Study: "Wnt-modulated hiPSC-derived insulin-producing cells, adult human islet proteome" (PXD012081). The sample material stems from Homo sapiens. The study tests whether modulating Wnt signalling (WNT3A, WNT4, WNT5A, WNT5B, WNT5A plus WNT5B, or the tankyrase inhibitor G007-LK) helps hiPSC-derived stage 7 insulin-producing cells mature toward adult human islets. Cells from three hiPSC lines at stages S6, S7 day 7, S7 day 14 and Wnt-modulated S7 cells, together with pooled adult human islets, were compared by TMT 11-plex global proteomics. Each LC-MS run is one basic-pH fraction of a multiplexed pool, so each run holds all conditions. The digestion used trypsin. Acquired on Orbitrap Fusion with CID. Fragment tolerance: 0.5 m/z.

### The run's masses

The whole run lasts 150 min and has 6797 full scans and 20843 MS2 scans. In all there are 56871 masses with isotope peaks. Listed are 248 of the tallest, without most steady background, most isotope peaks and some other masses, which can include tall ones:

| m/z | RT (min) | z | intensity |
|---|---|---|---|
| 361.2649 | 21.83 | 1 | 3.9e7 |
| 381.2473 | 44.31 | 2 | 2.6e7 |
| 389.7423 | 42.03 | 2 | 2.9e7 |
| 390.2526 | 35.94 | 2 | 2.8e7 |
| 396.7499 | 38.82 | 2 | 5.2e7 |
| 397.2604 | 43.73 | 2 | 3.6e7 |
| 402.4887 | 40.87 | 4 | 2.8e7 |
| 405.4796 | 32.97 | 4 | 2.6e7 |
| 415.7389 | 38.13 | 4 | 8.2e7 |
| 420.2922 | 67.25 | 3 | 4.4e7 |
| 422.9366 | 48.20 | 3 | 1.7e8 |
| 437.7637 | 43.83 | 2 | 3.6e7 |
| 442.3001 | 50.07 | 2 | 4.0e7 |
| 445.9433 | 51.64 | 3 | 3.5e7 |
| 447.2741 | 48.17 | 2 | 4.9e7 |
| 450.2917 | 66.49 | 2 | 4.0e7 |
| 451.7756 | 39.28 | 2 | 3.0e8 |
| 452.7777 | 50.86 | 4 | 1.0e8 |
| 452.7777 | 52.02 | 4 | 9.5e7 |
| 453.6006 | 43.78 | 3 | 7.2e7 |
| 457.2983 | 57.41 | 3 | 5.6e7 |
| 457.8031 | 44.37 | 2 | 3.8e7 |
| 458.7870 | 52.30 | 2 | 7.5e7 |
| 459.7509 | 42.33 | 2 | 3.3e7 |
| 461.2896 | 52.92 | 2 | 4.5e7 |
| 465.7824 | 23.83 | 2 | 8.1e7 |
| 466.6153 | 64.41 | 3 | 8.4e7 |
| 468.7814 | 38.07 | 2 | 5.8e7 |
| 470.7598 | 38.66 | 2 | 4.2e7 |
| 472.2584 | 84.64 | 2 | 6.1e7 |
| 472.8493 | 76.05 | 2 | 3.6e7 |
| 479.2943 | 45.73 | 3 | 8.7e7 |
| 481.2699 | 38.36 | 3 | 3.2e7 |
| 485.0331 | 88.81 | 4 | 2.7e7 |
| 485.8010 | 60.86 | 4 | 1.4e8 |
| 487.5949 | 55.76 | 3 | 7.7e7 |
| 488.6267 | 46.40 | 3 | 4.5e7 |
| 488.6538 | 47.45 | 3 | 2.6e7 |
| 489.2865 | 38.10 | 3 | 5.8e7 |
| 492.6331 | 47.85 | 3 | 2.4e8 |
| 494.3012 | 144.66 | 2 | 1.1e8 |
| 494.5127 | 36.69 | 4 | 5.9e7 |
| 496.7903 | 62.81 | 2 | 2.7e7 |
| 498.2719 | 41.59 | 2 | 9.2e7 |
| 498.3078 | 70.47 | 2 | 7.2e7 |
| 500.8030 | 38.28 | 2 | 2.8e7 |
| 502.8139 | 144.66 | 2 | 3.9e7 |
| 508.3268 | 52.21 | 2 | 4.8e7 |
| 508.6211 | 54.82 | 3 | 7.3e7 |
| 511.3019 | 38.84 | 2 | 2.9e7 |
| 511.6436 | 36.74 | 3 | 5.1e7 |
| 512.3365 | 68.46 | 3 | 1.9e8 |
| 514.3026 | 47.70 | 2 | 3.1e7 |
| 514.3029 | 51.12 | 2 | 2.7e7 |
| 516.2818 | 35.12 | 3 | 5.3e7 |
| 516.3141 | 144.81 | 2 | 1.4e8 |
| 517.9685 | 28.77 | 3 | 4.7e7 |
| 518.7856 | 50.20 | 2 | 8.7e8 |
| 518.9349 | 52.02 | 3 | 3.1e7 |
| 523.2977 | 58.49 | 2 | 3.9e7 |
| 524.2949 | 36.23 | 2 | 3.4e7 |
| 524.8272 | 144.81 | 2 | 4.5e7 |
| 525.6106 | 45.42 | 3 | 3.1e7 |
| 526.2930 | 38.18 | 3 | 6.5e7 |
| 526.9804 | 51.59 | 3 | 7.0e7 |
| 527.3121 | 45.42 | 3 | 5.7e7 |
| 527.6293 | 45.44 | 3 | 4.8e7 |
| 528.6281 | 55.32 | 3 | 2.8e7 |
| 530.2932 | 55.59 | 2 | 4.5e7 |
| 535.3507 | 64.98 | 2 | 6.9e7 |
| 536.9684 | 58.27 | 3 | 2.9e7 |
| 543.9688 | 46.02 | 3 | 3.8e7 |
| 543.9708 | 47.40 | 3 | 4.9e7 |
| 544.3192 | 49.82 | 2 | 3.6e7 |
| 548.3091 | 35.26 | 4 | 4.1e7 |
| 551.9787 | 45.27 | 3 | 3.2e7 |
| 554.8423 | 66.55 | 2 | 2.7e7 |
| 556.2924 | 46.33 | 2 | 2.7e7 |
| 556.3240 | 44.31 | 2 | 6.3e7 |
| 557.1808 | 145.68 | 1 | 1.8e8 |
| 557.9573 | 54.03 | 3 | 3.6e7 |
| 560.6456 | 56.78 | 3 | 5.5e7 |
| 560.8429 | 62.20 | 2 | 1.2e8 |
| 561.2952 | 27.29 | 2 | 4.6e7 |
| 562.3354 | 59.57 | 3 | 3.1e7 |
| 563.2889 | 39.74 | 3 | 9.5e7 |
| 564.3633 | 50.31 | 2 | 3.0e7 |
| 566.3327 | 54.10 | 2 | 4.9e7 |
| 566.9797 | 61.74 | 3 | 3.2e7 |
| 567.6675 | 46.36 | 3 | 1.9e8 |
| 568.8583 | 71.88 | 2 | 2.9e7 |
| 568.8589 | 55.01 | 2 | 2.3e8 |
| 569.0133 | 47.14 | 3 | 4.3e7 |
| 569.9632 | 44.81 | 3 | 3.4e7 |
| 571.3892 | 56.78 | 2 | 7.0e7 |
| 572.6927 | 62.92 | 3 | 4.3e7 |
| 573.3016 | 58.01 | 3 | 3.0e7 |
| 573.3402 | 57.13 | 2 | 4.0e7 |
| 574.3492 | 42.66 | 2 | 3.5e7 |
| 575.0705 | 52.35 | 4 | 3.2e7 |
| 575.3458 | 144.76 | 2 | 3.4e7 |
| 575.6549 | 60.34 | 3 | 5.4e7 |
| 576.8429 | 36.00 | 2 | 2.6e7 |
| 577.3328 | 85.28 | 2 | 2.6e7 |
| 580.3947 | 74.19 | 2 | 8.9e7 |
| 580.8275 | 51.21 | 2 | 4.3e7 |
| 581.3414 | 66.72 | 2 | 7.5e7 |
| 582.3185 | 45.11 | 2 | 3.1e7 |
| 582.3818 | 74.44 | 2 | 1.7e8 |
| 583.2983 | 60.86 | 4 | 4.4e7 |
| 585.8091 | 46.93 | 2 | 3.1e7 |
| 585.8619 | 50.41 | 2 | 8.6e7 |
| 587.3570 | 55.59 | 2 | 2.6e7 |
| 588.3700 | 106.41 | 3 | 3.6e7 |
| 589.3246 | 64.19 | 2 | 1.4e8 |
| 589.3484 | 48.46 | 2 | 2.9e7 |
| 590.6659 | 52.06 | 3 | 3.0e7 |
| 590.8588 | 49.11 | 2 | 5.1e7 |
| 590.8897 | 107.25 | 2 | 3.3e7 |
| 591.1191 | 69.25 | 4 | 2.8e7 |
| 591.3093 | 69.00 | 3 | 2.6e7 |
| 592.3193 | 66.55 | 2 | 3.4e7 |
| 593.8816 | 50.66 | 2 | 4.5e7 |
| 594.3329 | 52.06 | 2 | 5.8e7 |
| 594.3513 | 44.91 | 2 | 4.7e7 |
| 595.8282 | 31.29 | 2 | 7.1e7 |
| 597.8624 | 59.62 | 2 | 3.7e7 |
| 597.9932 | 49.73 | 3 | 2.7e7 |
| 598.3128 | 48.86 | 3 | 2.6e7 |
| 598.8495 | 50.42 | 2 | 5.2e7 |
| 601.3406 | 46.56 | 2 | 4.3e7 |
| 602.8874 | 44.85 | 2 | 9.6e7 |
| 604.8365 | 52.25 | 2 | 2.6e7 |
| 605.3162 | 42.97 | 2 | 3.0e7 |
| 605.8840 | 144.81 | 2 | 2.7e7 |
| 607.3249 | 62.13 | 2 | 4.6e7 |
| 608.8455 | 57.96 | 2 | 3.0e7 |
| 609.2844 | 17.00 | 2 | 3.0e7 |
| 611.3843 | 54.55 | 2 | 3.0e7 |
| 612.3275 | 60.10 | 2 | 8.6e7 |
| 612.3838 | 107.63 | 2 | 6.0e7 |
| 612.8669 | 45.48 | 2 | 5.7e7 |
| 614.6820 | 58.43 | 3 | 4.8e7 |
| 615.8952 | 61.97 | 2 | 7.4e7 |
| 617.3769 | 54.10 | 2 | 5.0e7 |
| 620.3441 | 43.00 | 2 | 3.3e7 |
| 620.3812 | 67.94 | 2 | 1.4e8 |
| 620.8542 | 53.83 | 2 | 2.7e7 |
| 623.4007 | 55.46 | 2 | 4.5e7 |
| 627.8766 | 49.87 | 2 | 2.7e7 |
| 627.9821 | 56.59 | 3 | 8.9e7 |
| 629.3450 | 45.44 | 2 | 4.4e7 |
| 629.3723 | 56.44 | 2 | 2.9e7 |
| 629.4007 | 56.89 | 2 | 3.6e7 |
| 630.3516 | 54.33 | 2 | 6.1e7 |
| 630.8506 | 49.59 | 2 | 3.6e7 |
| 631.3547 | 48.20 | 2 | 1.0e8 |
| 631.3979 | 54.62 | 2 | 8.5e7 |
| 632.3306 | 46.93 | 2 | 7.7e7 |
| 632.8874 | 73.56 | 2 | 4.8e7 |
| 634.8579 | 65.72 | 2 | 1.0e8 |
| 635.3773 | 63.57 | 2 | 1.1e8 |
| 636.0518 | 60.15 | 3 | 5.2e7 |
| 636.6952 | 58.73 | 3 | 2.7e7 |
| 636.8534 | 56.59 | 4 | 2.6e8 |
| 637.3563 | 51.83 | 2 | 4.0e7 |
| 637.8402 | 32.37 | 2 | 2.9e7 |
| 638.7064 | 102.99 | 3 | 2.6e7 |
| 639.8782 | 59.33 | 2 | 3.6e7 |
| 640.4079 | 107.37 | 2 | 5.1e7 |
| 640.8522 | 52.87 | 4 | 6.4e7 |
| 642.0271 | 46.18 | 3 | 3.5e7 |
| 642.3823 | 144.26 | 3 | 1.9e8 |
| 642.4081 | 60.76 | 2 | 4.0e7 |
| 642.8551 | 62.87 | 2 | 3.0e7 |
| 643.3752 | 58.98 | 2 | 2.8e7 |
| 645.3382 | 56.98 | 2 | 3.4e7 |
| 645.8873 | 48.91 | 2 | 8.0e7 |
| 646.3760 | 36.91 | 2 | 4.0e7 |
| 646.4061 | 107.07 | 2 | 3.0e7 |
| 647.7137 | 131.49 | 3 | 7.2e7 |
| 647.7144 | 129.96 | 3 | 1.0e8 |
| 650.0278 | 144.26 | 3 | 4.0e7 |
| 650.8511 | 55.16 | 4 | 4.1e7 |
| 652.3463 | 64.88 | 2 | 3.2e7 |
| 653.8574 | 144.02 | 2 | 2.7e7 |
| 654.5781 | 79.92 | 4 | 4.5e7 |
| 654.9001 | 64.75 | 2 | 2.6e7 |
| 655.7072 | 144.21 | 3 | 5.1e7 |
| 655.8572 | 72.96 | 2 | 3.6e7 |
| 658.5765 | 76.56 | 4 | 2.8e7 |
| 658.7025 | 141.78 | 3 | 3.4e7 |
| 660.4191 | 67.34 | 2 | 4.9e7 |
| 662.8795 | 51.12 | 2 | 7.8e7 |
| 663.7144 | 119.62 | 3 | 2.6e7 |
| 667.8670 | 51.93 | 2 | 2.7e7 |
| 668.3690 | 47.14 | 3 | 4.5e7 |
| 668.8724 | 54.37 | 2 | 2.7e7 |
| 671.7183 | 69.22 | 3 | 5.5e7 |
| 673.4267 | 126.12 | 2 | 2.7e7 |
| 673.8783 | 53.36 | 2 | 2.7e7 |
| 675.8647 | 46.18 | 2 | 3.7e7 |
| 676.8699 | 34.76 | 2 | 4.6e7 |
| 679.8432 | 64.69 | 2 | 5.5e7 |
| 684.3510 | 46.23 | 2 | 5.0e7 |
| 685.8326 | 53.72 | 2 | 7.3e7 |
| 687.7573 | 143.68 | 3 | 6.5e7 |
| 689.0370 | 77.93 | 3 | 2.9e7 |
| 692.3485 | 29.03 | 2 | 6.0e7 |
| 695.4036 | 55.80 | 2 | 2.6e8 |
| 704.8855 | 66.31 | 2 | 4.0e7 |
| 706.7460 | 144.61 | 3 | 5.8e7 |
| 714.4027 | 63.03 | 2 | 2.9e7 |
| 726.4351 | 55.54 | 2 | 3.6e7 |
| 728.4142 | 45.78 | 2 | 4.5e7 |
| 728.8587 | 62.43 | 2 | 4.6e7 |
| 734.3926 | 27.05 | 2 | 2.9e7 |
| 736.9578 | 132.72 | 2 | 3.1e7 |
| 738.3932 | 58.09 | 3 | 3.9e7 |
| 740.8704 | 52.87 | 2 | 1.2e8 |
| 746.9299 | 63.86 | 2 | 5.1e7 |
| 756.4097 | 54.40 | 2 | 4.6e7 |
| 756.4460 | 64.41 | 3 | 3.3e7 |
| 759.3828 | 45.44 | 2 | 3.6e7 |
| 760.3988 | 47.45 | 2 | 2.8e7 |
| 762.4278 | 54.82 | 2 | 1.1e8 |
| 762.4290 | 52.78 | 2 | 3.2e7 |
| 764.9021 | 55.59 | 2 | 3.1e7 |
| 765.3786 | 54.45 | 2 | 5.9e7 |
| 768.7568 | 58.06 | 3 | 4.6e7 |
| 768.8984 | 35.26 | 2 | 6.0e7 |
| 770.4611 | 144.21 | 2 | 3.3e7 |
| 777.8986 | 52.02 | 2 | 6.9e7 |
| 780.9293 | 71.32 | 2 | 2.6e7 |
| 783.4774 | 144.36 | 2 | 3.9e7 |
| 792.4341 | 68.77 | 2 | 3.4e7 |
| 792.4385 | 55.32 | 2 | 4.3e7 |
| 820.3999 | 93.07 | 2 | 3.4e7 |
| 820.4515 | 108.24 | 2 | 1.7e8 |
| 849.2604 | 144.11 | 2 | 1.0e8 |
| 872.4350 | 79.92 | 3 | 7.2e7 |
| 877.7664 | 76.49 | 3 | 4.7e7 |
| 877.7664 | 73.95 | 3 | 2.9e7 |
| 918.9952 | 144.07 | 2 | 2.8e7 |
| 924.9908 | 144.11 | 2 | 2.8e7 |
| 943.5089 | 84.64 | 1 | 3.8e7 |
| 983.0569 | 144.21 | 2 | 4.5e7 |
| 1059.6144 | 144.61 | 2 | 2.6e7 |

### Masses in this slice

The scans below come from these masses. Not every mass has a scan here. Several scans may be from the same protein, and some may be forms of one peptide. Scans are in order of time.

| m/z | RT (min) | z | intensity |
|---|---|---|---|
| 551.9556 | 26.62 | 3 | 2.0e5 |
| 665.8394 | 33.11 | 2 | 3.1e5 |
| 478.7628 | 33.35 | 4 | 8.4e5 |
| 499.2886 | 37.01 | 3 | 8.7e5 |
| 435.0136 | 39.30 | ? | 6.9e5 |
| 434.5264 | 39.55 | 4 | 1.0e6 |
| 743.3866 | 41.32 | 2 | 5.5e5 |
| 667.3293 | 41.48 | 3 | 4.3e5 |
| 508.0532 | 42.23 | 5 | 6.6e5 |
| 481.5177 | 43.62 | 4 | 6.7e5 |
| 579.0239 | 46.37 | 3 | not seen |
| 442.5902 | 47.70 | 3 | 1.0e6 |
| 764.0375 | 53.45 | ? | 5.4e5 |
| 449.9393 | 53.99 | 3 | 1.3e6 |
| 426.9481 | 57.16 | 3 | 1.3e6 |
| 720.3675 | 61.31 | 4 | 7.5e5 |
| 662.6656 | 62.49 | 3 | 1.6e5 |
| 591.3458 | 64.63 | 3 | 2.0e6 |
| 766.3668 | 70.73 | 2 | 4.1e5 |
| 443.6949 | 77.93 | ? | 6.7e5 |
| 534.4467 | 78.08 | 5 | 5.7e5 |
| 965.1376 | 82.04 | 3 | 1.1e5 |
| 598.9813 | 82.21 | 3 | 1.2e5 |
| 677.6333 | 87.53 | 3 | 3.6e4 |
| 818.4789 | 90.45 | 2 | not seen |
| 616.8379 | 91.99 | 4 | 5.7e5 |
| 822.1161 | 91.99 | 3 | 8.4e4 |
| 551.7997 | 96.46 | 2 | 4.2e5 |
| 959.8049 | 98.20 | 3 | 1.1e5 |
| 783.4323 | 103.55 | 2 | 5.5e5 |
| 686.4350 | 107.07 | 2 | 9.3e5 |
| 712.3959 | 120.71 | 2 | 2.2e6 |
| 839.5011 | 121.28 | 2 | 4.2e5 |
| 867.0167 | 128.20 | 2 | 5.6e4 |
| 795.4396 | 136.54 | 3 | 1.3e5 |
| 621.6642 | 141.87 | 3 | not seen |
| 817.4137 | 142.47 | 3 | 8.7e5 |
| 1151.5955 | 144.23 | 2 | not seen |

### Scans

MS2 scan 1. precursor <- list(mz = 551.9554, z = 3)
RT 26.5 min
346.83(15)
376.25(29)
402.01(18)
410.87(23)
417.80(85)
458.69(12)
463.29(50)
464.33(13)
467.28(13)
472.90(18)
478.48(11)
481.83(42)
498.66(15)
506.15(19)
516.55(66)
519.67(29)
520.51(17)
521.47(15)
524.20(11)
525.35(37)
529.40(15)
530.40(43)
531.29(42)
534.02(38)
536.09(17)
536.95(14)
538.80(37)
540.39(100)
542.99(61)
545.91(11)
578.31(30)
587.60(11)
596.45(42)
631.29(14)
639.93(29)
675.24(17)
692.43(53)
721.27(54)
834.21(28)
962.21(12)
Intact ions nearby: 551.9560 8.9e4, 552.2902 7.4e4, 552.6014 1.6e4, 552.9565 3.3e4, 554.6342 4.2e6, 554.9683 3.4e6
Peptide candidates:
#1 [+229.1629]-M[+15.9949]ESQLQNDSK[+229.1629] (prob. 0.99)
Source protein: Structural maintenance of chromosomes protein 4 (SMC4, Q9NTJ3)
Ions assigned: y1 376.25 | y2 463.29 | y3 578.31 | y4 692.43 | y4++ 346.83 | y5++ 410.87 | y6++ 467.28 | b2 506.15 | b4 721.27 | b5++ 417.80 | b6++ 481.83 | b7++ 538.80 | b8++ 596.45 | b9++ 639.93 | b6-H2O++ 472.90 | p-H2O+++ 545.91 | y2 M+1 464.33

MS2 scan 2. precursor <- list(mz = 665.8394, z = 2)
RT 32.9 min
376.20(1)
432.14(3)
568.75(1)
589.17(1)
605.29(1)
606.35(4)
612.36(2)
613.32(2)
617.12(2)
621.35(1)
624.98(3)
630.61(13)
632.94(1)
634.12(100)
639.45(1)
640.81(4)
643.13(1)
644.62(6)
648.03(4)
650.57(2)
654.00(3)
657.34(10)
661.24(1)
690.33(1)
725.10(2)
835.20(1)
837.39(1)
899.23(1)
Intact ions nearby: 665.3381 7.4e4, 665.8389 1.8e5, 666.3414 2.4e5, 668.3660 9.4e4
Peptide candidates:
#1 [+229.1629]-SDNDM[+15.9949]FK[+229.1629] (prob. 0.90)
Source protein: Rab GTPase-binding effector protein 1 (RABEP1, Q15276)
Ions assigned: b2 432.14

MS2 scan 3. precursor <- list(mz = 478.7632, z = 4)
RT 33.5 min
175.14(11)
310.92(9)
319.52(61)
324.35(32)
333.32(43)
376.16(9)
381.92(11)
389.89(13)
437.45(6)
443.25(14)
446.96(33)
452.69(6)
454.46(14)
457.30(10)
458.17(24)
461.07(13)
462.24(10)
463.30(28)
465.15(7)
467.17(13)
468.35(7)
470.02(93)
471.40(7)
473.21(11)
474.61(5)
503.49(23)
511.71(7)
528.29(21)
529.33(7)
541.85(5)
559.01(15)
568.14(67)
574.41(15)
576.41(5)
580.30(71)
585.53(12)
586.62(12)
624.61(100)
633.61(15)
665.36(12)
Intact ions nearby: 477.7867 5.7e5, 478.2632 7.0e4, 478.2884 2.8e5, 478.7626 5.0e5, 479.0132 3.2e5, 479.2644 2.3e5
Peptide candidates:
#1 [+229.1629]-LQGHLENEDK[+229.1629]DR (prob. 0.99)
Source protein: Biotin--protein ligase (HLCS, P50747)
Ions assigned: y1 175.14 | y4++ 381.92 | y6++ 503.49 | y7++ 568.14 | y8++ 624.61 | b2 471.40 | b3 528.29 | b4 665.36 | b4++ 333.32 | b5++ 389.89 | b6++ 454.46 | b9++ 633.61 | b10+++ 541.85 | b11+++ 580.30 | a2 443.25 | b3 M+1 529.33

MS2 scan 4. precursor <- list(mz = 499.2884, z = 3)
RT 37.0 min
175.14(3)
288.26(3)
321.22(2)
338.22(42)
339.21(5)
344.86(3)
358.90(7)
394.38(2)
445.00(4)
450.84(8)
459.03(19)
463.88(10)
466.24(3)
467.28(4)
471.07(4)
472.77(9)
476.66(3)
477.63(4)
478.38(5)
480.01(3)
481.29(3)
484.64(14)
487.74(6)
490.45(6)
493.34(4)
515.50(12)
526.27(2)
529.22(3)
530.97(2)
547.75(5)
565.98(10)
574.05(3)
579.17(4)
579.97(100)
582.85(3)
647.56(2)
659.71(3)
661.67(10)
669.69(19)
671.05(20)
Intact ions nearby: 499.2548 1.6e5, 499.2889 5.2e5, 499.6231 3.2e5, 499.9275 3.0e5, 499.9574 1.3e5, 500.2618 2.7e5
Peptide candidates:
#1 [+229.1629]-K[+229.1629]EAEIEYR (prob. 0.99)
Source protein: Proton-coupled zinc antiporter SLC30A9, mitochondrial (SLC30A9, Q6PML9)
Ions assigned: y1 175.14 | y2 338.22 | y3 467.28 | b4++ 459.03 | b5++ 515.50 | b6++ 579.97 | b7++ 661.67

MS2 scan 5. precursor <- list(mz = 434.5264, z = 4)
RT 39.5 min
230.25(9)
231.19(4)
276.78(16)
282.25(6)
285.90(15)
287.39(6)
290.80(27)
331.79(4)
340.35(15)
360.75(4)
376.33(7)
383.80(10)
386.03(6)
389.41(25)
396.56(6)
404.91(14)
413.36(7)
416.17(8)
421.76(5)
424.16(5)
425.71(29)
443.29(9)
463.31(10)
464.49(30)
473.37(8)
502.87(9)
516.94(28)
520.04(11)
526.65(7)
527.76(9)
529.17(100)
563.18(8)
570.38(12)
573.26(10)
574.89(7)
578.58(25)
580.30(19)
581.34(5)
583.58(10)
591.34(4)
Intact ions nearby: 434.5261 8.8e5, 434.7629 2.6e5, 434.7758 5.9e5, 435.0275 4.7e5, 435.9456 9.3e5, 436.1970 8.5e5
Peptide candidates:
#1 [+229.1629]-VNHVEK[+229.1629]PPK[+229.1629] (prob. 0.99)
Source protein: Microtubule-associated protein 1B (MAP1B, P46821)
Ions assigned: y1 376.33 | y2 473.37 | y3 570.38 | y3++ 285.90 | y4++ 464.49 | y5++ 529.17 | y6++ 578.58 | b2 443.29 | b3 580.30 | b3++ 290.80 | b4++ 340.35 | b5++ 404.91 | b6++ 583.58 | b3 M+1 581.34

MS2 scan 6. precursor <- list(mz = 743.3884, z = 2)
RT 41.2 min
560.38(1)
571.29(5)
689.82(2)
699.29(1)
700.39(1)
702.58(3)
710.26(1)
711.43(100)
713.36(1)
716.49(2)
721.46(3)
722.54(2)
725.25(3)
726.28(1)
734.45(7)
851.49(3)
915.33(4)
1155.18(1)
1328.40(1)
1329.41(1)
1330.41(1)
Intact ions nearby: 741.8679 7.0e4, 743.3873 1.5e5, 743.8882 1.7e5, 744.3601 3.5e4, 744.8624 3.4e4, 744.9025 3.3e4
Peptide candidates:
#1 [+229.1629]-VELDTHGC[+57.0215]GLR (prob. 0.60)
#2 something else (prob. 0.40)
Source protein: Vacuolar protein sorting-associated protein 11 homolog (VPS11, Q9H270), if the peptide is right
Ions assigned: y8 915.33 | b3 571.29 | p-H2O++ 734.45

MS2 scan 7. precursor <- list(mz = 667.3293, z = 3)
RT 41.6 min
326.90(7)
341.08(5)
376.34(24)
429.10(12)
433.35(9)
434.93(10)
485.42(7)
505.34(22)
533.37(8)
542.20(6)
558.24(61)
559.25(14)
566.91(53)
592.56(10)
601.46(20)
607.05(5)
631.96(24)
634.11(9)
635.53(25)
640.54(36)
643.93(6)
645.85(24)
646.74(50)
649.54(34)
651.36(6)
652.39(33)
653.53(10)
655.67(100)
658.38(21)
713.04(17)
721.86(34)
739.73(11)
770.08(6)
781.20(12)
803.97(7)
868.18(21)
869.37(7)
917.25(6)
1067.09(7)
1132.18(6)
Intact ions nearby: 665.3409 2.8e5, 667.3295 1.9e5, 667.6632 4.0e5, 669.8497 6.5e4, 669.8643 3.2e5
Peptide candidates:
#1 [+229.1629]-NTLPDM[+15.9949]NTSEM[+15.9949]EK[+229.1629] (prob. 0.99)
Source protein: TBC1 domain family member 4 (TBC1D4, O60343)
Ions assigned: y1 376.34 | y2 505.34 | y3 652.39 | y3++ 326.90 | y4 781.20 | y5++ 434.93 | y6++ 485.42 | y7++ 542.20 | y10++ 721.86 | b3 558.24 | b4 655.67 | b6 917.25 | b8++ 566.91 | y7-H2O++ 533.37 | y10-H2O++ 713.04 | b9-H2O++ 601.46 | b12-H2O++ 803.97 | b3 M+1 559.25 | y3 M+1 653.53

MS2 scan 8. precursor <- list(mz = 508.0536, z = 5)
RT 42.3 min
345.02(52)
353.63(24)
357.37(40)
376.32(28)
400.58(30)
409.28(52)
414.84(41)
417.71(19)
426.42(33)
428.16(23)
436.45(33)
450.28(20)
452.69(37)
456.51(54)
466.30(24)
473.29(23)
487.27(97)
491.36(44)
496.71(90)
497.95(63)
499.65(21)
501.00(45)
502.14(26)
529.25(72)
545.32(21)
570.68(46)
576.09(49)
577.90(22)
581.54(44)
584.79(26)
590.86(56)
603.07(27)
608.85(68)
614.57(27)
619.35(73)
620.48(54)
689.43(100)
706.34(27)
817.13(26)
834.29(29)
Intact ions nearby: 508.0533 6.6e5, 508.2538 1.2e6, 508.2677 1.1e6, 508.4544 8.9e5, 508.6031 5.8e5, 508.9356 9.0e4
Peptide candidates:
#1 [+229.1629]-FAAGHDAEGSHSHVHFDEK[+229.1629] (prob. 0.99)
Source protein: Adipose-secreted signaling protein (ADISSP, Q9GZN8)
Ions assigned: y1 376.32 | y8++ 614.57 | y14+++ 608.85 | b5++ 357.37 | b6++ 414.84 | b7++ 450.28 | b14++ 817.13 | b14+++ 545.32 | b15+++ 590.86 | b10-H2O++ 577.90 | a3 491.36

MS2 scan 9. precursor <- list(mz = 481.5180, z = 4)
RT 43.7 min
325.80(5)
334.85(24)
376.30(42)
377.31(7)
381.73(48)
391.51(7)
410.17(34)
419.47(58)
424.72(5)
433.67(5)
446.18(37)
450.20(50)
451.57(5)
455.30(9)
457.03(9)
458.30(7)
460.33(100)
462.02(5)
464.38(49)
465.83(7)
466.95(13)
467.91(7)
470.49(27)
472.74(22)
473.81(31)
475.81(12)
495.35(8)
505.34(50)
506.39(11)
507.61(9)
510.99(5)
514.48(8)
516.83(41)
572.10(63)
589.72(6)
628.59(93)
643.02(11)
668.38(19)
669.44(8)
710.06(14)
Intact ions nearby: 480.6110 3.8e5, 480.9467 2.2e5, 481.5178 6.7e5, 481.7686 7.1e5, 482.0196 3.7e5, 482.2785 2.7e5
Peptide candidates:
#1 [+229.1629]-QHPQAHVDIYEK[+229.1629] (prob. 0.99)
Source protein: a variant or close relative of NADPH:adrenodoxin oxidoreductase, mitochondrial (FDXR, P22570)
Ions assigned: y1 376.30 | y2 505.34 | y3 668.38 | y3++ 334.85 | b2 495.35 | b7++ 514.48 | b8++ 572.10 | b8+++ 381.73 | b9++ 628.59 | b9+++ 419.47 | b10++ 710.06 | b10+++ 473.81 | y1 M+1 377.31 | y2 M+1 506.39 | y3 M+1 669.44

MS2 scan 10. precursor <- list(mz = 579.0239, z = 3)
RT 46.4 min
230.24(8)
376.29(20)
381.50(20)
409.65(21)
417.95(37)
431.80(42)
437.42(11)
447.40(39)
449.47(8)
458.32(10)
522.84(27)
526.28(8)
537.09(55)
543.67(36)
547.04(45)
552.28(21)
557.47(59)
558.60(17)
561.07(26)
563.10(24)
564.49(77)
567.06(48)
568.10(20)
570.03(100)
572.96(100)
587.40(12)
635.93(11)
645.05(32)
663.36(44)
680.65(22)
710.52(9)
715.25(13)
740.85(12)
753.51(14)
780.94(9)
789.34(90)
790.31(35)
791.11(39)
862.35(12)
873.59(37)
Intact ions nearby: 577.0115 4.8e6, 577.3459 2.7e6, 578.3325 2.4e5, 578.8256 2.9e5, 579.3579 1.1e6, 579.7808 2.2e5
Peptide candidates:
#1 [+229.1629]-K[+229.1629]SSTPLSEAK[+229.1629] (prob. 0.99)
Source protein: Microtubule-associated protein 1B (MAP1B, P46821)
Ions assigned: y1 376.29 | y2 447.40 | y4 663.36 | y6 873.59 | y6++ 437.42 | b1 587.40 | b3++ 381.50 | b4++ 431.80 | b6++ 537.09 | b8++ 645.05 | b9++ 680.65 | b8-H2O++ 635.93

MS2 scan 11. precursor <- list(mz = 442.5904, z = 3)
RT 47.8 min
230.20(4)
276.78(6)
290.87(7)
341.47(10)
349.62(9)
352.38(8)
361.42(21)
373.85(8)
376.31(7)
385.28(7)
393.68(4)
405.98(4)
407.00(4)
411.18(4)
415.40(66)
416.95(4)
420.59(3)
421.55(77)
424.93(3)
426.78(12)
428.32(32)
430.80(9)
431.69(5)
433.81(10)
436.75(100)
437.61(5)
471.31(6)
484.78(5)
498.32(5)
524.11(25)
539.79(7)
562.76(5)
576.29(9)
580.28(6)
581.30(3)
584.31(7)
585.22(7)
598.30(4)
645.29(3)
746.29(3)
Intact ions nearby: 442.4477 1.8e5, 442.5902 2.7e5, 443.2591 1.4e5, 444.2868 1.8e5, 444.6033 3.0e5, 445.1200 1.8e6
Peptide candidates:
#1 [+229.1629]-VGGHTM[+15.9949]LPIR (prob. 0.95)
Source protein: BDNF/NT-3 growth factors receptor (NTRK2, Q16620) (or a close relative)
Ions assigned: y3 385.28 | y4 498.32 | y5 645.29 | y6 746.29 | y6++ 373.85 | b4 580.28 | b5++ 341.47 | b9++ 576.29 | p-H2O+++ 436.75

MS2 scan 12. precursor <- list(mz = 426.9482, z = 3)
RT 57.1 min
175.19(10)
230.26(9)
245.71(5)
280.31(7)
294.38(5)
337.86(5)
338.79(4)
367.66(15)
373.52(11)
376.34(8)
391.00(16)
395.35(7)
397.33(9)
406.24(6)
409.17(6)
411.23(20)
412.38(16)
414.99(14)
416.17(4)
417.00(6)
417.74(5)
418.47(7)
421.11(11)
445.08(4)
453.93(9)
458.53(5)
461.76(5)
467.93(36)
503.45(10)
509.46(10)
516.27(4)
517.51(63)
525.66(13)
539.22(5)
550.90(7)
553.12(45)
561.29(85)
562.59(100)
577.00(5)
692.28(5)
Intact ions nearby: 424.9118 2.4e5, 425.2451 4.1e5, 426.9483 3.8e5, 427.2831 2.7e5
Peptide candidates:
#1 [+229.1629]-K[+229.1629]SFLVAR (prob. 0.99)
Source protein: Tyrosine-protein phosphatase non-receptor type 23 (PTPN23, Q9H3S7)
Ions assigned: y1 175.19 | y6 692.28 | b3++ 411.23 | b4++ 467.93 | b5++ 517.51 | b6++ 553.12 | p-H2O+++ 421.11

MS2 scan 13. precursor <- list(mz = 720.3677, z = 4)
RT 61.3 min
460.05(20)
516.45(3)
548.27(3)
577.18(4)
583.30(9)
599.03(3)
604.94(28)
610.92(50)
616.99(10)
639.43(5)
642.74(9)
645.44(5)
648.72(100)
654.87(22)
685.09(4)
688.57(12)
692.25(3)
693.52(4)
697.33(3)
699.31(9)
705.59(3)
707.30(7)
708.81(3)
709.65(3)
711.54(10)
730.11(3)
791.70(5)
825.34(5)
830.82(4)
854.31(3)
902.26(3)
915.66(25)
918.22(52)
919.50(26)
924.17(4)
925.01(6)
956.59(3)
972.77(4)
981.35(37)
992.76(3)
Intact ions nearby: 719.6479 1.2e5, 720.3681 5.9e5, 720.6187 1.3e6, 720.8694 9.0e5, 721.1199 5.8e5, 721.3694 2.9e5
Peptide candidates:
#1 [+229.1629]-THVHIGEGPSTISNSTIPENATSSGR (prob. 0.90)
Source protein: TBC1 domain family member 4 (TBC1D4, O60343)
Ions assigned: y7 692.25 | y9 918.22 | y9++ 460.05 | b15+++ 583.30 | b16+++ 616.99 | b17++ 981.35 | b16-H2O++ 915.66

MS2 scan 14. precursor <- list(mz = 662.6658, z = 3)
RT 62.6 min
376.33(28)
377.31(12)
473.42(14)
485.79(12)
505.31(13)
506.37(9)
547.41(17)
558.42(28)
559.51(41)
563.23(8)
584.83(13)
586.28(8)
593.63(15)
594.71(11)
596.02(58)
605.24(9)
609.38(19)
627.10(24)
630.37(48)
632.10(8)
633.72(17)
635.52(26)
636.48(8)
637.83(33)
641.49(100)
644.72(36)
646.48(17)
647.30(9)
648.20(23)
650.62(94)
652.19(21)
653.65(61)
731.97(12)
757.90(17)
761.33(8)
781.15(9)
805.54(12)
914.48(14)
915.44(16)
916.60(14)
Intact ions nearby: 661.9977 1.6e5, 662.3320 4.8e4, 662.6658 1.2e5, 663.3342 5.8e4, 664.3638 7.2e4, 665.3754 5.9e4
Peptide candidates:
#1 [+229.1629]-NTLPDMNTSEM[+15.9949]EK[+229.1629] picked at isotope +2 (prob. 0.40)
#2 something else (prob. 0.60)
Source protein: TBC1 domain family member 4 (TBC1D4, O60343), if the peptide is right
Ions assigned: y1 376.33 | y2 505.31 | y3 652.19 | b3 558.42 | y11-H2O++ 761.33

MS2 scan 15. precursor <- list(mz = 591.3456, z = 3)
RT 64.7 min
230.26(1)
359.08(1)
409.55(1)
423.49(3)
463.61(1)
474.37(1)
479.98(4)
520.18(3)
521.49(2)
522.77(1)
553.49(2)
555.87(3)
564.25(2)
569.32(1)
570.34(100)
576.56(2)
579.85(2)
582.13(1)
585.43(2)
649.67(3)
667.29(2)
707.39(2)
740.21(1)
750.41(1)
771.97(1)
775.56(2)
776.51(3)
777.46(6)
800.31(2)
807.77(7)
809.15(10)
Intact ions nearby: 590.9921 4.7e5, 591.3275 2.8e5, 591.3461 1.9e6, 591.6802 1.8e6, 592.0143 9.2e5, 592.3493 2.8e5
Peptide candidates:
#1 [+229.1629]-EK[+229.1629]ELM[+15.9949]GFSK[+229.1629] (prob. 0.90)
Source protein: Structural maintenance of chromosomes protein 4 (SMC4, Q9NTJ3)
Ions assigned: y4 667.29 | b3++ 423.49 | b4++ 479.98 | p-H2O+++ 585.43

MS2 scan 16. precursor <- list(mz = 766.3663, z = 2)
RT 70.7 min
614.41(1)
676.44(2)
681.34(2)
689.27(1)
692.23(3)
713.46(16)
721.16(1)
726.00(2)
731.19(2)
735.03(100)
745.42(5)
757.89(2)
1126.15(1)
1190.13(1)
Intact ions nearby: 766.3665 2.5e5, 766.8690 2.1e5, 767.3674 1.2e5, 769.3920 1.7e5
Peptide candidates:
#1 [+229.1629]-LTAVC[+57.0215]M[+15.9949]EC[+57.0215]FR (prob. 0.60)
#2 something else (prob. 0.40)
Source protein: Thymidine kinase, cytosolic (TK1, P04183), if the peptide is right
Ions assigned: b4 614.41

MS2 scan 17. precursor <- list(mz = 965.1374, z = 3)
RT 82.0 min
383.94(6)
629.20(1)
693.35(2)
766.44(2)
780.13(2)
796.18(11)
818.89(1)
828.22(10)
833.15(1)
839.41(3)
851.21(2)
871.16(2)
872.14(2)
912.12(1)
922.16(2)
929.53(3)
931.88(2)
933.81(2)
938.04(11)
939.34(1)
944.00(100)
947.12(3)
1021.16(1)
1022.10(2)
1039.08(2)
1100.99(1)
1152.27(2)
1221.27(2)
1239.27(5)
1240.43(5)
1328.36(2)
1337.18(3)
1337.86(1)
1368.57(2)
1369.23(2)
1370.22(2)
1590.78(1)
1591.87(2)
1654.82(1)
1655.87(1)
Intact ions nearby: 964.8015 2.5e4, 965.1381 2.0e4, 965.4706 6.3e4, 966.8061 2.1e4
Peptide candidates:
#1 [+229.1629]-DYNASASTISPPSSM[+15.9949]EEDK[+229.1629]FSR (prob. 0.90)
Source protein: Microtubule-associated protein 1B (MAP1B, P46821)
Ions assigned: y4++ 383.94 | y12++ 828.22 | y20+++ 796.18 | b7 938.04 | b10 1239.27 | b10 M+1 1240.43

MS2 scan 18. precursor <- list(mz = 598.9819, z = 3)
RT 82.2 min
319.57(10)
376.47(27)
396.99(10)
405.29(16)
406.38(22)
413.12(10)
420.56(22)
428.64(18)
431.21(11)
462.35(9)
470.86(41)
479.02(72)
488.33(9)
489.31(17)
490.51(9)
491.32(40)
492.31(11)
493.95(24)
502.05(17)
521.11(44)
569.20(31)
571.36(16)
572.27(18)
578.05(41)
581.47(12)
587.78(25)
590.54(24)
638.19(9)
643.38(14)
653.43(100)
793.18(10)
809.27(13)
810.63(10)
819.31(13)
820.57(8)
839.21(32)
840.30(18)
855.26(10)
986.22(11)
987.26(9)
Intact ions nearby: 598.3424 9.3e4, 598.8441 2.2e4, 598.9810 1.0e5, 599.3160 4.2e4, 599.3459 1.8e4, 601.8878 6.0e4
Peptide candidates:
#1 [+229.1629]-MQPGPVFGNM[+15.9949]DK[+229.1629] (prob. 0.99)
Source protein: VIP36-like protein (LMAN2L, Q9H0V9)
Ions assigned: y1 376.47 | y2 491.32 | y3 638.19 | y5 809.27 | y5++ 405.29 | y6++ 479.02 | b2 489.31 | b4 643.38 | b6++ 420.56 | b7++ 493.95 | y2 M+1 492.31

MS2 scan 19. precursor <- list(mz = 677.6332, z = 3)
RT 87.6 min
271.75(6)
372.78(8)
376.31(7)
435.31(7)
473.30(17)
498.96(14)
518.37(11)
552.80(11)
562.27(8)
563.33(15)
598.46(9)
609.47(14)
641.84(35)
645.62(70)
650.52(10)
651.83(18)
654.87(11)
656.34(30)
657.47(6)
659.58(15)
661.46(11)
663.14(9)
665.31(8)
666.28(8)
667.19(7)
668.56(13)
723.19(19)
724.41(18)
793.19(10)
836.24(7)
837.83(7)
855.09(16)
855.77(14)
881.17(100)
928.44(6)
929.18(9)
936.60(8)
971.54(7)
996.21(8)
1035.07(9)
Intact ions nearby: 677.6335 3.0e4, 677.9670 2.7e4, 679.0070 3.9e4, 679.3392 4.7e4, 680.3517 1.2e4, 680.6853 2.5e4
Peptide candidates:
#1 [+229.1629]-DM[+15.9949]GEDLEC[+57.0215]LC[+57.0215]QIM[+15.9949]R (prob. 0.90)
Source protein: Eukaryotic translation initiation factor 4 gamma 2 (EIF4G2, P78344)
Ions assigned: y3 435.31 | y5 723.19 | y6 836.24 | y7 996.21 | y7++ 498.96 | b5 793.19 | b7++ 518.37 | b8++ 598.46 | b9++ 654.87 | b12++ 855.09 | b13++ 929.18 | b9-H2O++ 645.62 | y4 or y8++ 563.33

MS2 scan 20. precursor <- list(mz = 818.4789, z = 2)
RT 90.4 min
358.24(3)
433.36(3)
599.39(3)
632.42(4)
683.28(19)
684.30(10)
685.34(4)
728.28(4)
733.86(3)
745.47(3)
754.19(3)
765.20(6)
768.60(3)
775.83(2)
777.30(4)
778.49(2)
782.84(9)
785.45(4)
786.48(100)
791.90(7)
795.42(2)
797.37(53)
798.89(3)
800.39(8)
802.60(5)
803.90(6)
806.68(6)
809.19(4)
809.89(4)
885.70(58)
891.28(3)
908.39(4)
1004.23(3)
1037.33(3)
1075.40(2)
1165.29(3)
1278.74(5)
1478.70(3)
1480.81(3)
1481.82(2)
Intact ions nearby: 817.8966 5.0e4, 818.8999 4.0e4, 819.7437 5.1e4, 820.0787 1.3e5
Peptide candidates:
#1 [+229.1629]-QLQEYLAQGK[+229.1629] (prob. 0.90)
Source protein: Vesicle transport protein SFT2C (SFT2D3, Q587I9)
Ions assigned: y2 433.36 | y4 632.42 | y5 745.47 | y6 908.39 | y7 1037.33 | y9 1278.74 | b3 599.39 | b5 891.28 | b7 1075.40

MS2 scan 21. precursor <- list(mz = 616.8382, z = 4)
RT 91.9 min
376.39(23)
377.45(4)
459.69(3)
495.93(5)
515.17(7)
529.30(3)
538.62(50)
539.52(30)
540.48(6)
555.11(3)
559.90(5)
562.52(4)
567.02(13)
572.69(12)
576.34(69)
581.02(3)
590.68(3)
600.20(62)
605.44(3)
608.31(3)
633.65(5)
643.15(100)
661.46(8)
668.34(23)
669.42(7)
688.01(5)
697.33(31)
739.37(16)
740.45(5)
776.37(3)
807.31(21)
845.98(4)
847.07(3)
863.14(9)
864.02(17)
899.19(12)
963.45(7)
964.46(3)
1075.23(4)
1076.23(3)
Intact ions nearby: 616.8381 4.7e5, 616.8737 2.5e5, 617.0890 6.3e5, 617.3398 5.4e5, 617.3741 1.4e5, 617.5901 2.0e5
Peptide candidates:
#1 [+229.1629]-C[+57.0215]HEM[+15.9949]K[+229.1629]PNLGAIAEYK[+229.1629] (prob. 0.99)
Source protein: Structural maintenance of chromosomes protein 4 (SMC4, Q9NTJ3)
Ions assigned: y1 376.39 | y3 668.34 | y4 739.37 | b5++ 581.02 | b10++ 807.31 | b11+++ 576.34 | b12++ 899.19 | b13+++ 643.15 | b14+++ 697.33 | b10+++ or y8-H2O++ 538.62 | y1 M+1 377.45 | y3 M+1 669.42 | y4 M+1 740.45

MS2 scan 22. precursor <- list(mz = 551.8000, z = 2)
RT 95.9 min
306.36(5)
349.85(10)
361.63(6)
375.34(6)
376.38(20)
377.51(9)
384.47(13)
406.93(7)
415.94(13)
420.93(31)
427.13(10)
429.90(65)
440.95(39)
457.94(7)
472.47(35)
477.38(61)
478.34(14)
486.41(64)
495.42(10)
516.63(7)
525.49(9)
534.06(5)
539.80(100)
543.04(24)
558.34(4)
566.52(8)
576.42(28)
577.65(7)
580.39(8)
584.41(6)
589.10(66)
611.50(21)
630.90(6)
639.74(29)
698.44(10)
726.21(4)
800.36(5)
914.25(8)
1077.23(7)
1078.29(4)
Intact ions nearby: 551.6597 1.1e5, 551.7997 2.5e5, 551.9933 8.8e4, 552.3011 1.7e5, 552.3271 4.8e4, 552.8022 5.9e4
Peptide candidates:
#1 [+229.1629]-FPHSC[+57.0215]LL (prob. 0.90)
Source protein: Asparaginyl-tRNA synthetase (NARS2, Q96I59)
Ions assigned: b3 611.50 | b4 698.44 | b4++ 349.85 | b5++ 429.90 | b6++ 486.41 | y5-H2O++ 306.36 | p-H2O++ 543.04

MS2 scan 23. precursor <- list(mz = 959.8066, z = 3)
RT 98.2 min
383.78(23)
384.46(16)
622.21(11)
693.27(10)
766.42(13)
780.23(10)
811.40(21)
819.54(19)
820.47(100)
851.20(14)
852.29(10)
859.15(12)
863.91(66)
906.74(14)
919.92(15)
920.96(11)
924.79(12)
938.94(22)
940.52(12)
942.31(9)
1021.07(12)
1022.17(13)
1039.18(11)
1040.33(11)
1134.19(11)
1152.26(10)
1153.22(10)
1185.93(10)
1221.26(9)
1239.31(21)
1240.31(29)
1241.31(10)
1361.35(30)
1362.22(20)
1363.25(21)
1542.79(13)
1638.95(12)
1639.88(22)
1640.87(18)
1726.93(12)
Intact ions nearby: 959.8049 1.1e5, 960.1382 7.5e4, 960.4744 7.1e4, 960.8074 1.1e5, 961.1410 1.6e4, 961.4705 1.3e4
Peptide candidates:
#1 [+229.1629]-DYNASASTISPPSSMEEDK[+229.1629]FSR (prob. 0.90)
Source protein: Microtubule-associated protein 1B (MAP1B, P46821)
Ions assigned: y4 766.42 | y4++ 383.78 | y13++ 863.91 | y14++ 919.92 | y20++ 1185.93 | b3 622.21 | b4 693.27 | b5 780.23 | b6 851.20 | b8 1039.18 | b9 1152.26 | b10 1239.31

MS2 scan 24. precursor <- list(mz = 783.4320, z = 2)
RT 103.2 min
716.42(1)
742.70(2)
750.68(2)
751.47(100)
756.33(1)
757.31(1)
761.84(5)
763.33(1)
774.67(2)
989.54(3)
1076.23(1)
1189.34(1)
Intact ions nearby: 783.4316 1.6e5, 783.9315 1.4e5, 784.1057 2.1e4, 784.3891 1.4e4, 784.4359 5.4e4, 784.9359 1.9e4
Peptide candidates:
#1 [+229.1629]-M[+15.9949]LSPEQTVIFR (prob. 0.90)
Source protein: von Willebrand factor A domain-containing protein 5A (VWA5A, O00534)
Ions assigned: y8 989.54

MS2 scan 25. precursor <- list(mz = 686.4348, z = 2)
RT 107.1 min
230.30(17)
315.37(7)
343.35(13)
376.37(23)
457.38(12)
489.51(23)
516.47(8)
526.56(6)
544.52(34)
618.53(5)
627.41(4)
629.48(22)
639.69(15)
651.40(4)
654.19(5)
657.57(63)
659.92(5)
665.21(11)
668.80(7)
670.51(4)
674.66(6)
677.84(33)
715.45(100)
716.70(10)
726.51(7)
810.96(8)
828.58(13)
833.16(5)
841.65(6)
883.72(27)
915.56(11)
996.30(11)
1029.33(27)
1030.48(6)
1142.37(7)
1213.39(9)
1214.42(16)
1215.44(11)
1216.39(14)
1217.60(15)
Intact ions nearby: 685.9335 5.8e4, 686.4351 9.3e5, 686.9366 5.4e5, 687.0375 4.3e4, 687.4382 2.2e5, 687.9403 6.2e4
Peptide candidates:
#1 [+229.1629]-INSLPEIK[+229.1629] (prob. 0.99)
Source protein: E3 ubiquitin-protein ligase RNF139 (RNF139, Q8WU17)
Ions assigned: y1 376.37 | y2 489.51 | y3 618.53 | y4 715.45 | y5 828.58 | y6 915.56 | b1 343.35 | b2 457.38 | b3 544.52 | b4 657.57 | b6 883.72 | b3-H2O 526.56 | a1 315.37 | a3 516.47 | a4 629.48 | a5 726.51 | p-H2O++ 677.84

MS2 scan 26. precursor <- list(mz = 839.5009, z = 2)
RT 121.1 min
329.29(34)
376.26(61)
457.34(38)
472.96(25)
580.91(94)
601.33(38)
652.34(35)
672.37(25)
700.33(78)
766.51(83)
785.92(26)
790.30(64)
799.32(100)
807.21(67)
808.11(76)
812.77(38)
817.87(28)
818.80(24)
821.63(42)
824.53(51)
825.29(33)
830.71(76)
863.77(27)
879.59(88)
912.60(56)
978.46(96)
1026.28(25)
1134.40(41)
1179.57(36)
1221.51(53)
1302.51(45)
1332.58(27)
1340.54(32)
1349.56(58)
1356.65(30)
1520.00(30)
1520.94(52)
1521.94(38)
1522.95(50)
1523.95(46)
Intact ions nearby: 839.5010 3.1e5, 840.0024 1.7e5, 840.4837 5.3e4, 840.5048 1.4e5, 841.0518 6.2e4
Peptide candidates:
#1 [+229.1629]-VQSGVVINFEK[+229.1629] (prob. 0.99)
Source protein: Integrator complex subunit 6-like (INTS6L, Q5JSJ4) (or a close relative)
Ions assigned: y1 376.26 | y3 652.34 | y4 766.51 | y5 879.59 | y6 978.46 | y8 1134.40 | y9 1221.51 | y10 1349.56 | b1 329.29 | b2 457.34 | b4 601.33 | b5 700.33 | b6 799.32 | b7 912.60 | b8 1026.28 | b10 1302.51 | y10-NH3 1332.58 | a5 672.37 | p-H2O++ 830.71

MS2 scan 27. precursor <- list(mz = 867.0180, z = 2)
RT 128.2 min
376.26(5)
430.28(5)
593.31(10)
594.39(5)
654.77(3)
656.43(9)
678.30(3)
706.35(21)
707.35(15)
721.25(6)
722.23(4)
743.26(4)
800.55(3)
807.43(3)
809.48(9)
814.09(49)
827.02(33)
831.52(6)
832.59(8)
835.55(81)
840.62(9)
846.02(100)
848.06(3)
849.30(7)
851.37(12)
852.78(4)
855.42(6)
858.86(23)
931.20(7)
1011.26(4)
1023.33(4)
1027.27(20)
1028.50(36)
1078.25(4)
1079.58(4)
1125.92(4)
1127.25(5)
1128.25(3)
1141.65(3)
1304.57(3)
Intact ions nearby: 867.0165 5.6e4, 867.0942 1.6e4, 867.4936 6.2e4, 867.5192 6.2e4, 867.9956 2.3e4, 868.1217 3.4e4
Peptide candidates:
#1 [+229.1629]-AEYLPPSVASIK[+229.1629] (prob. 0.55)
#2 something else (prob. 0.45)
Source protein: Fanconi anemia core complex-associated protein 100 (FAAP100, Q0VG06), if the peptide is right
Ions assigned: y1 376.26 | b2 430.28 | b3 593.31 | b4 706.35 | a4 678.30 | p-NH3++ 858.86

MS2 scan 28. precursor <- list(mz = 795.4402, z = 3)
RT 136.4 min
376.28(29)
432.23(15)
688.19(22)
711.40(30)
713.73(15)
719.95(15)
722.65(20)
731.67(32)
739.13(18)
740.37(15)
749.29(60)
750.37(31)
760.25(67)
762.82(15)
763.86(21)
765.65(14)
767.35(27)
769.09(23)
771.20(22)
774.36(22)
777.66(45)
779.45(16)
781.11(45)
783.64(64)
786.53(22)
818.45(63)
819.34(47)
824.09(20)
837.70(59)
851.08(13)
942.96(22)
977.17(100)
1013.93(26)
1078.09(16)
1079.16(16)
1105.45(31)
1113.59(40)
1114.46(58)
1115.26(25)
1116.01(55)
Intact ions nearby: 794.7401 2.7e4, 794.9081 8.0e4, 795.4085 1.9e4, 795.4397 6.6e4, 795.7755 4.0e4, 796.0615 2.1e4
Peptide candidates:
#1 [+229.1629]-EFQDK[+229.1629]GPNSVLPLYYR (prob. 0.99)
Source protein: Biotin--protein ligase (HLCS, P50747)
Ions assigned: y5 711.40 | y12++ 818.45 | y15++ 1013.93 | b4 749.29 | b8++ 688.19 | b9++ 731.67 | b10++ 781.11 | b11++ 837.70 | b13++ 942.96 | b15++ 1105.45 | b9-H2O++ 722.65 | b4 M+1 750.37

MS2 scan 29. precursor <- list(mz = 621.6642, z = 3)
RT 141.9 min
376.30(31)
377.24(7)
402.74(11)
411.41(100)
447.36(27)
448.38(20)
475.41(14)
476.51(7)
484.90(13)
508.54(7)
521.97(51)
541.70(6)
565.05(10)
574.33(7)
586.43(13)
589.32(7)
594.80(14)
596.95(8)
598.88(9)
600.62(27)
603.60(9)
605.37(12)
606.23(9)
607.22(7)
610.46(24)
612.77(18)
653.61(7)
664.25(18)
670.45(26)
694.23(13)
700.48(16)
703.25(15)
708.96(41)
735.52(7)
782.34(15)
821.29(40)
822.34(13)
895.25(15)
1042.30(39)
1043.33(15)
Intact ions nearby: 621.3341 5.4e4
Peptide candidates:
#1 [+229.1629]-EFFEIM[+15.9949]PNYAK[+229.1629] (prob. 0.99)
Source protein: Propionyl-CoA carboxylase beta chain, mitochondrial (PCCB, P05166)
Ions assigned: y1 376.30 | y2 447.36 | y3 610.46 | y5 821.29 | y5++ 411.41 | y6++ 484.90 | y7++ 541.70 | b4 782.34 | b5 895.25 | b6 1042.30 | b6++ 521.97 | b9++ 708.96 | y8-H2O++ 596.95 | y9-H2O++ 670.45 | b10-H2O++ 735.52 | y1 M+1 377.24 | y5 M+1 822.34 | b6 M+1 1043.33

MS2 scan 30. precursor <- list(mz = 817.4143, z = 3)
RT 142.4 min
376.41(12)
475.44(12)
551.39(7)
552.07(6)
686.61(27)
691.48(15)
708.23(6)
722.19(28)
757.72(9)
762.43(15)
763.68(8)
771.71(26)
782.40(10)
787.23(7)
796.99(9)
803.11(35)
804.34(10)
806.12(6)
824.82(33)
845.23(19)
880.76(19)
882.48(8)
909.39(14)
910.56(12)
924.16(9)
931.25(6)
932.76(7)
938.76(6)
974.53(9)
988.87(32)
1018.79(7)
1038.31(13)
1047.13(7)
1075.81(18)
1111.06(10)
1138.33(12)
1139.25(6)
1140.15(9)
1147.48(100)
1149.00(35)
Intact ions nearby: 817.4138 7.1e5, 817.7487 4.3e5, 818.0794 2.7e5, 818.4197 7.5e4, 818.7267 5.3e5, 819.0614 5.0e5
Peptide candidates:
#1 [+229.1629]-ANC[+57.0215]IDSTASAEAVFASEVK[+229.1629] and a sodium ion in place of a proton (+21.982 Da), position not fixed by the fragments (prob. 0.90)
Source protein: rRNA 2'-O-methyltransferase fibrillarin (FBL, P22087)
Ions assigned: y1 376.41 | y2 475.44 | y4 691.48 | y5 762.43 | y6 909.39 | y14++ 824.82 | y16++ 938.76 | y17++ 1018.79 | y18++ 1075.81 | b5 803.11 | b13++ 771.71 | b14++ 845.23 | b15++ 880.76 | b16++ 924.16 | b17++ 988.87 | b18++ 1038.31 | b7-NH3 974.53 | b11++ or y11-NH3++ 686.61 | b12++ or y12-NH3++ 722.19

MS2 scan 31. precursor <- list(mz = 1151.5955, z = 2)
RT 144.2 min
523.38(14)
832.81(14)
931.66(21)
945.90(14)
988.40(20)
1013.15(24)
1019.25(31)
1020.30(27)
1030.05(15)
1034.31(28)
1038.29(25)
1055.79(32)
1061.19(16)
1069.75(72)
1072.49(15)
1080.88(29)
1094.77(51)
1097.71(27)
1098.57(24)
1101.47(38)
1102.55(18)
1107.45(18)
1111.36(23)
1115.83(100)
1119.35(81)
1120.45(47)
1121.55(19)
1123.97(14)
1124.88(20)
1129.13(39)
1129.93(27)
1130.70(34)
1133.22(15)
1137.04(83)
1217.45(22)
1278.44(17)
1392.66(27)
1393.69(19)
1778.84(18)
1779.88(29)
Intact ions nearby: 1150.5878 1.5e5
Peptide candidates: unassigned

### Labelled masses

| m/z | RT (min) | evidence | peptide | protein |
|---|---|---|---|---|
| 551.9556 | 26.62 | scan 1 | [+229.1629]-M[+15.9949]ESQLQNDSK[+229.1629] | SMC4 |
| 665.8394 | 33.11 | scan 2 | [+229.1629]-SDNDM[+15.9949]FK[+229.1629] | RABEP1 |
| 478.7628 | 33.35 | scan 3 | [+229.1629]-LQGHLENEDK[+229.1629]DR | HLCS |
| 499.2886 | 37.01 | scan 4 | [+229.1629]-K[+229.1629]EAEIEYR | SLC30A9 |
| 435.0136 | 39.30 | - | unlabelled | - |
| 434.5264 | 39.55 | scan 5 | [+229.1629]-VNHVEK[+229.1629]PPK[+229.1629] | MAP1B |
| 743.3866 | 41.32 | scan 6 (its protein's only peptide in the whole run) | [+229.1629]-VELDTHGC[+57.0215]GLR (uncertain) | VPS11, if the peptide is right (rests on one peptide) |
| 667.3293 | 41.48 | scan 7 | [+229.1629]-NTLPDM[+15.9949]NTSEM[+15.9949]EK[+229.1629] | TBC1D4 |
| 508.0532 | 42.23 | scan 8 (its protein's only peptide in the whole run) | [+229.1629]-FAAGHDAEGSHSHVHFDEK[+229.1629] | ADISSP (rests on one peptide) |
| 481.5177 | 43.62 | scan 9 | [+229.1629]-QHPQAHVDIYEK[+229.1629] | a variant or close relative of FDXR |
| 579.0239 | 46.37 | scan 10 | [+229.1629]-K[+229.1629]SSTPLSEAK[+229.1629] | MAP1B |
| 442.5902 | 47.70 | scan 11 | [+229.1629]-VGGHTM[+15.9949]LPIR | NTRK2 (or a close relative) |
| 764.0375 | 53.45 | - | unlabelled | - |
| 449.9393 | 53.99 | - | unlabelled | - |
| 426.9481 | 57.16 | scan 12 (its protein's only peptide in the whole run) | [+229.1629]-K[+229.1629]SFLVAR | PTPN23 (rests on one peptide) |
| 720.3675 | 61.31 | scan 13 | [+229.1629]-THVHIGEGPSTISNSTIPENATSSGR | TBC1D4 |
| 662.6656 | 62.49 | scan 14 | [+229.1629]-NTLPDMNTSEM[+15.9949]EK[+229.1629] picked at isotope +2 (only a guess) | TBC1D4, if the peptide is right |
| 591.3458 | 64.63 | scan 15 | [+229.1629]-EK[+229.1629]ELM[+15.9949]GFSK[+229.1629] | SMC4 |
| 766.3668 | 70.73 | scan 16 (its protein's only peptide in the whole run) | [+229.1629]-LTAVC[+57.0215]M[+15.9949]EC[+57.0215]FR (uncertain) | TK1, if the peptide is right (rests on one peptide) |
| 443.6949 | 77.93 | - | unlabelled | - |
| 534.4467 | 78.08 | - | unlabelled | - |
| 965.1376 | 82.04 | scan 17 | [+229.1629]-DYNASASTISPPSSM[+15.9949]EEDK[+229.1629]FSR | MAP1B |
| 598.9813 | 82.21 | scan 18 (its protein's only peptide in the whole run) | [+229.1629]-MQPGPVFGNM[+15.9949]DK[+229.1629] | LMAN2L (rests on one peptide) |
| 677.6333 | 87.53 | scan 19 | [+229.1629]-DM[+15.9949]GEDLEC[+57.0215]LC[+57.0215]QIM[+15.9949]R | EIF4G2 |
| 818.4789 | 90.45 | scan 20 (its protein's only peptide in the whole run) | [+229.1629]-QLQEYLAQGK[+229.1629] | SFT2D3 (rests on one peptide) |
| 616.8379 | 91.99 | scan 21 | [+229.1629]-C[+57.0215]HEM[+15.9949]K[+229.1629]PNLGAIAEYK[+229.1629] | SMC4 |
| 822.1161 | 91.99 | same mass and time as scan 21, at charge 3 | [+229.1629]-C[+57.0215]HEM[+15.9949]K[+229.1629]PNLGAIAEYK[+229.1629] | SMC4 |
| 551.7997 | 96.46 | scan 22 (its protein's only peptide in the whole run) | [+229.1629]-FPHSC[+57.0215]LL | NARS2 (rests on one peptide) |
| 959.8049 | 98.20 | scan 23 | [+229.1629]-DYNASASTISPPSSMEEDK[+229.1629]FSR | MAP1B |
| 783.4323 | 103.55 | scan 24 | [+229.1629]-M[+15.9949]LSPEQTVIFR | VWA5A |
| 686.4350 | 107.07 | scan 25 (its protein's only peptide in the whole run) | [+229.1629]-INSLPEIK[+229.1629] | RNF139 (rests on one peptide) |
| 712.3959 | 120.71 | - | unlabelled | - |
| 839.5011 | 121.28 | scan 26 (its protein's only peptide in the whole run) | [+229.1629]-VQSGVVINFEK[+229.1629] | INTS6L (or a close relative) (rests on one peptide) |
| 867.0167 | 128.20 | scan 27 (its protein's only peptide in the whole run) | [+229.1629]-AEYLPPSVASIK[+229.1629] (uncertain) | FAAP100, if the peptide is right (rests on one peptide) |
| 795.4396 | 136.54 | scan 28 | [+229.1629]-EFQDK[+229.1629]GPNSVLPLYYR | HLCS |
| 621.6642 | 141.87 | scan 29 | [+229.1629]-EFFEIM[+15.9949]PNYAK[+229.1629] | PCCB |
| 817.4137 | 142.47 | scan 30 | [+229.1629]-ANC[+57.0215]IDSTASAEAVFASEVK[+229.1629] with a sodium ion in place of a proton (+21.982 Da) (unlocalised) | FBL |
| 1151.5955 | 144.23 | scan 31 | unlabelled | - |

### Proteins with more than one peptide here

- Scans 1, 15 and 21: 3 peptides of Structural maintenance of chromosomes protein 4 (SMC4, Q9NTJ3). These scans cover residues 482-490, 779-788 and 1083-1097 of its 1288 residues.
- Scans 3 and 28: 2 peptides of Biotin--protein ligase (HLCS, P50747). These scans cover residues 303-314 and 650-665 of its 726 residues.
- Scans 5, 10, 17 and 23: 3 peptides of Microtubule-associated protein 1B (MAP1B, P46821). These scans cover residues 571-579, 741-750 and 1199-1220 of its 2468 residues.
- Scans 7 and 13: 2 peptides of TBC1 domain family member 4 (TBC1D4, O60343). These scans cover residues 528-553 and 1146-1158 of its 1298 residues. Scan 14 may belong here too.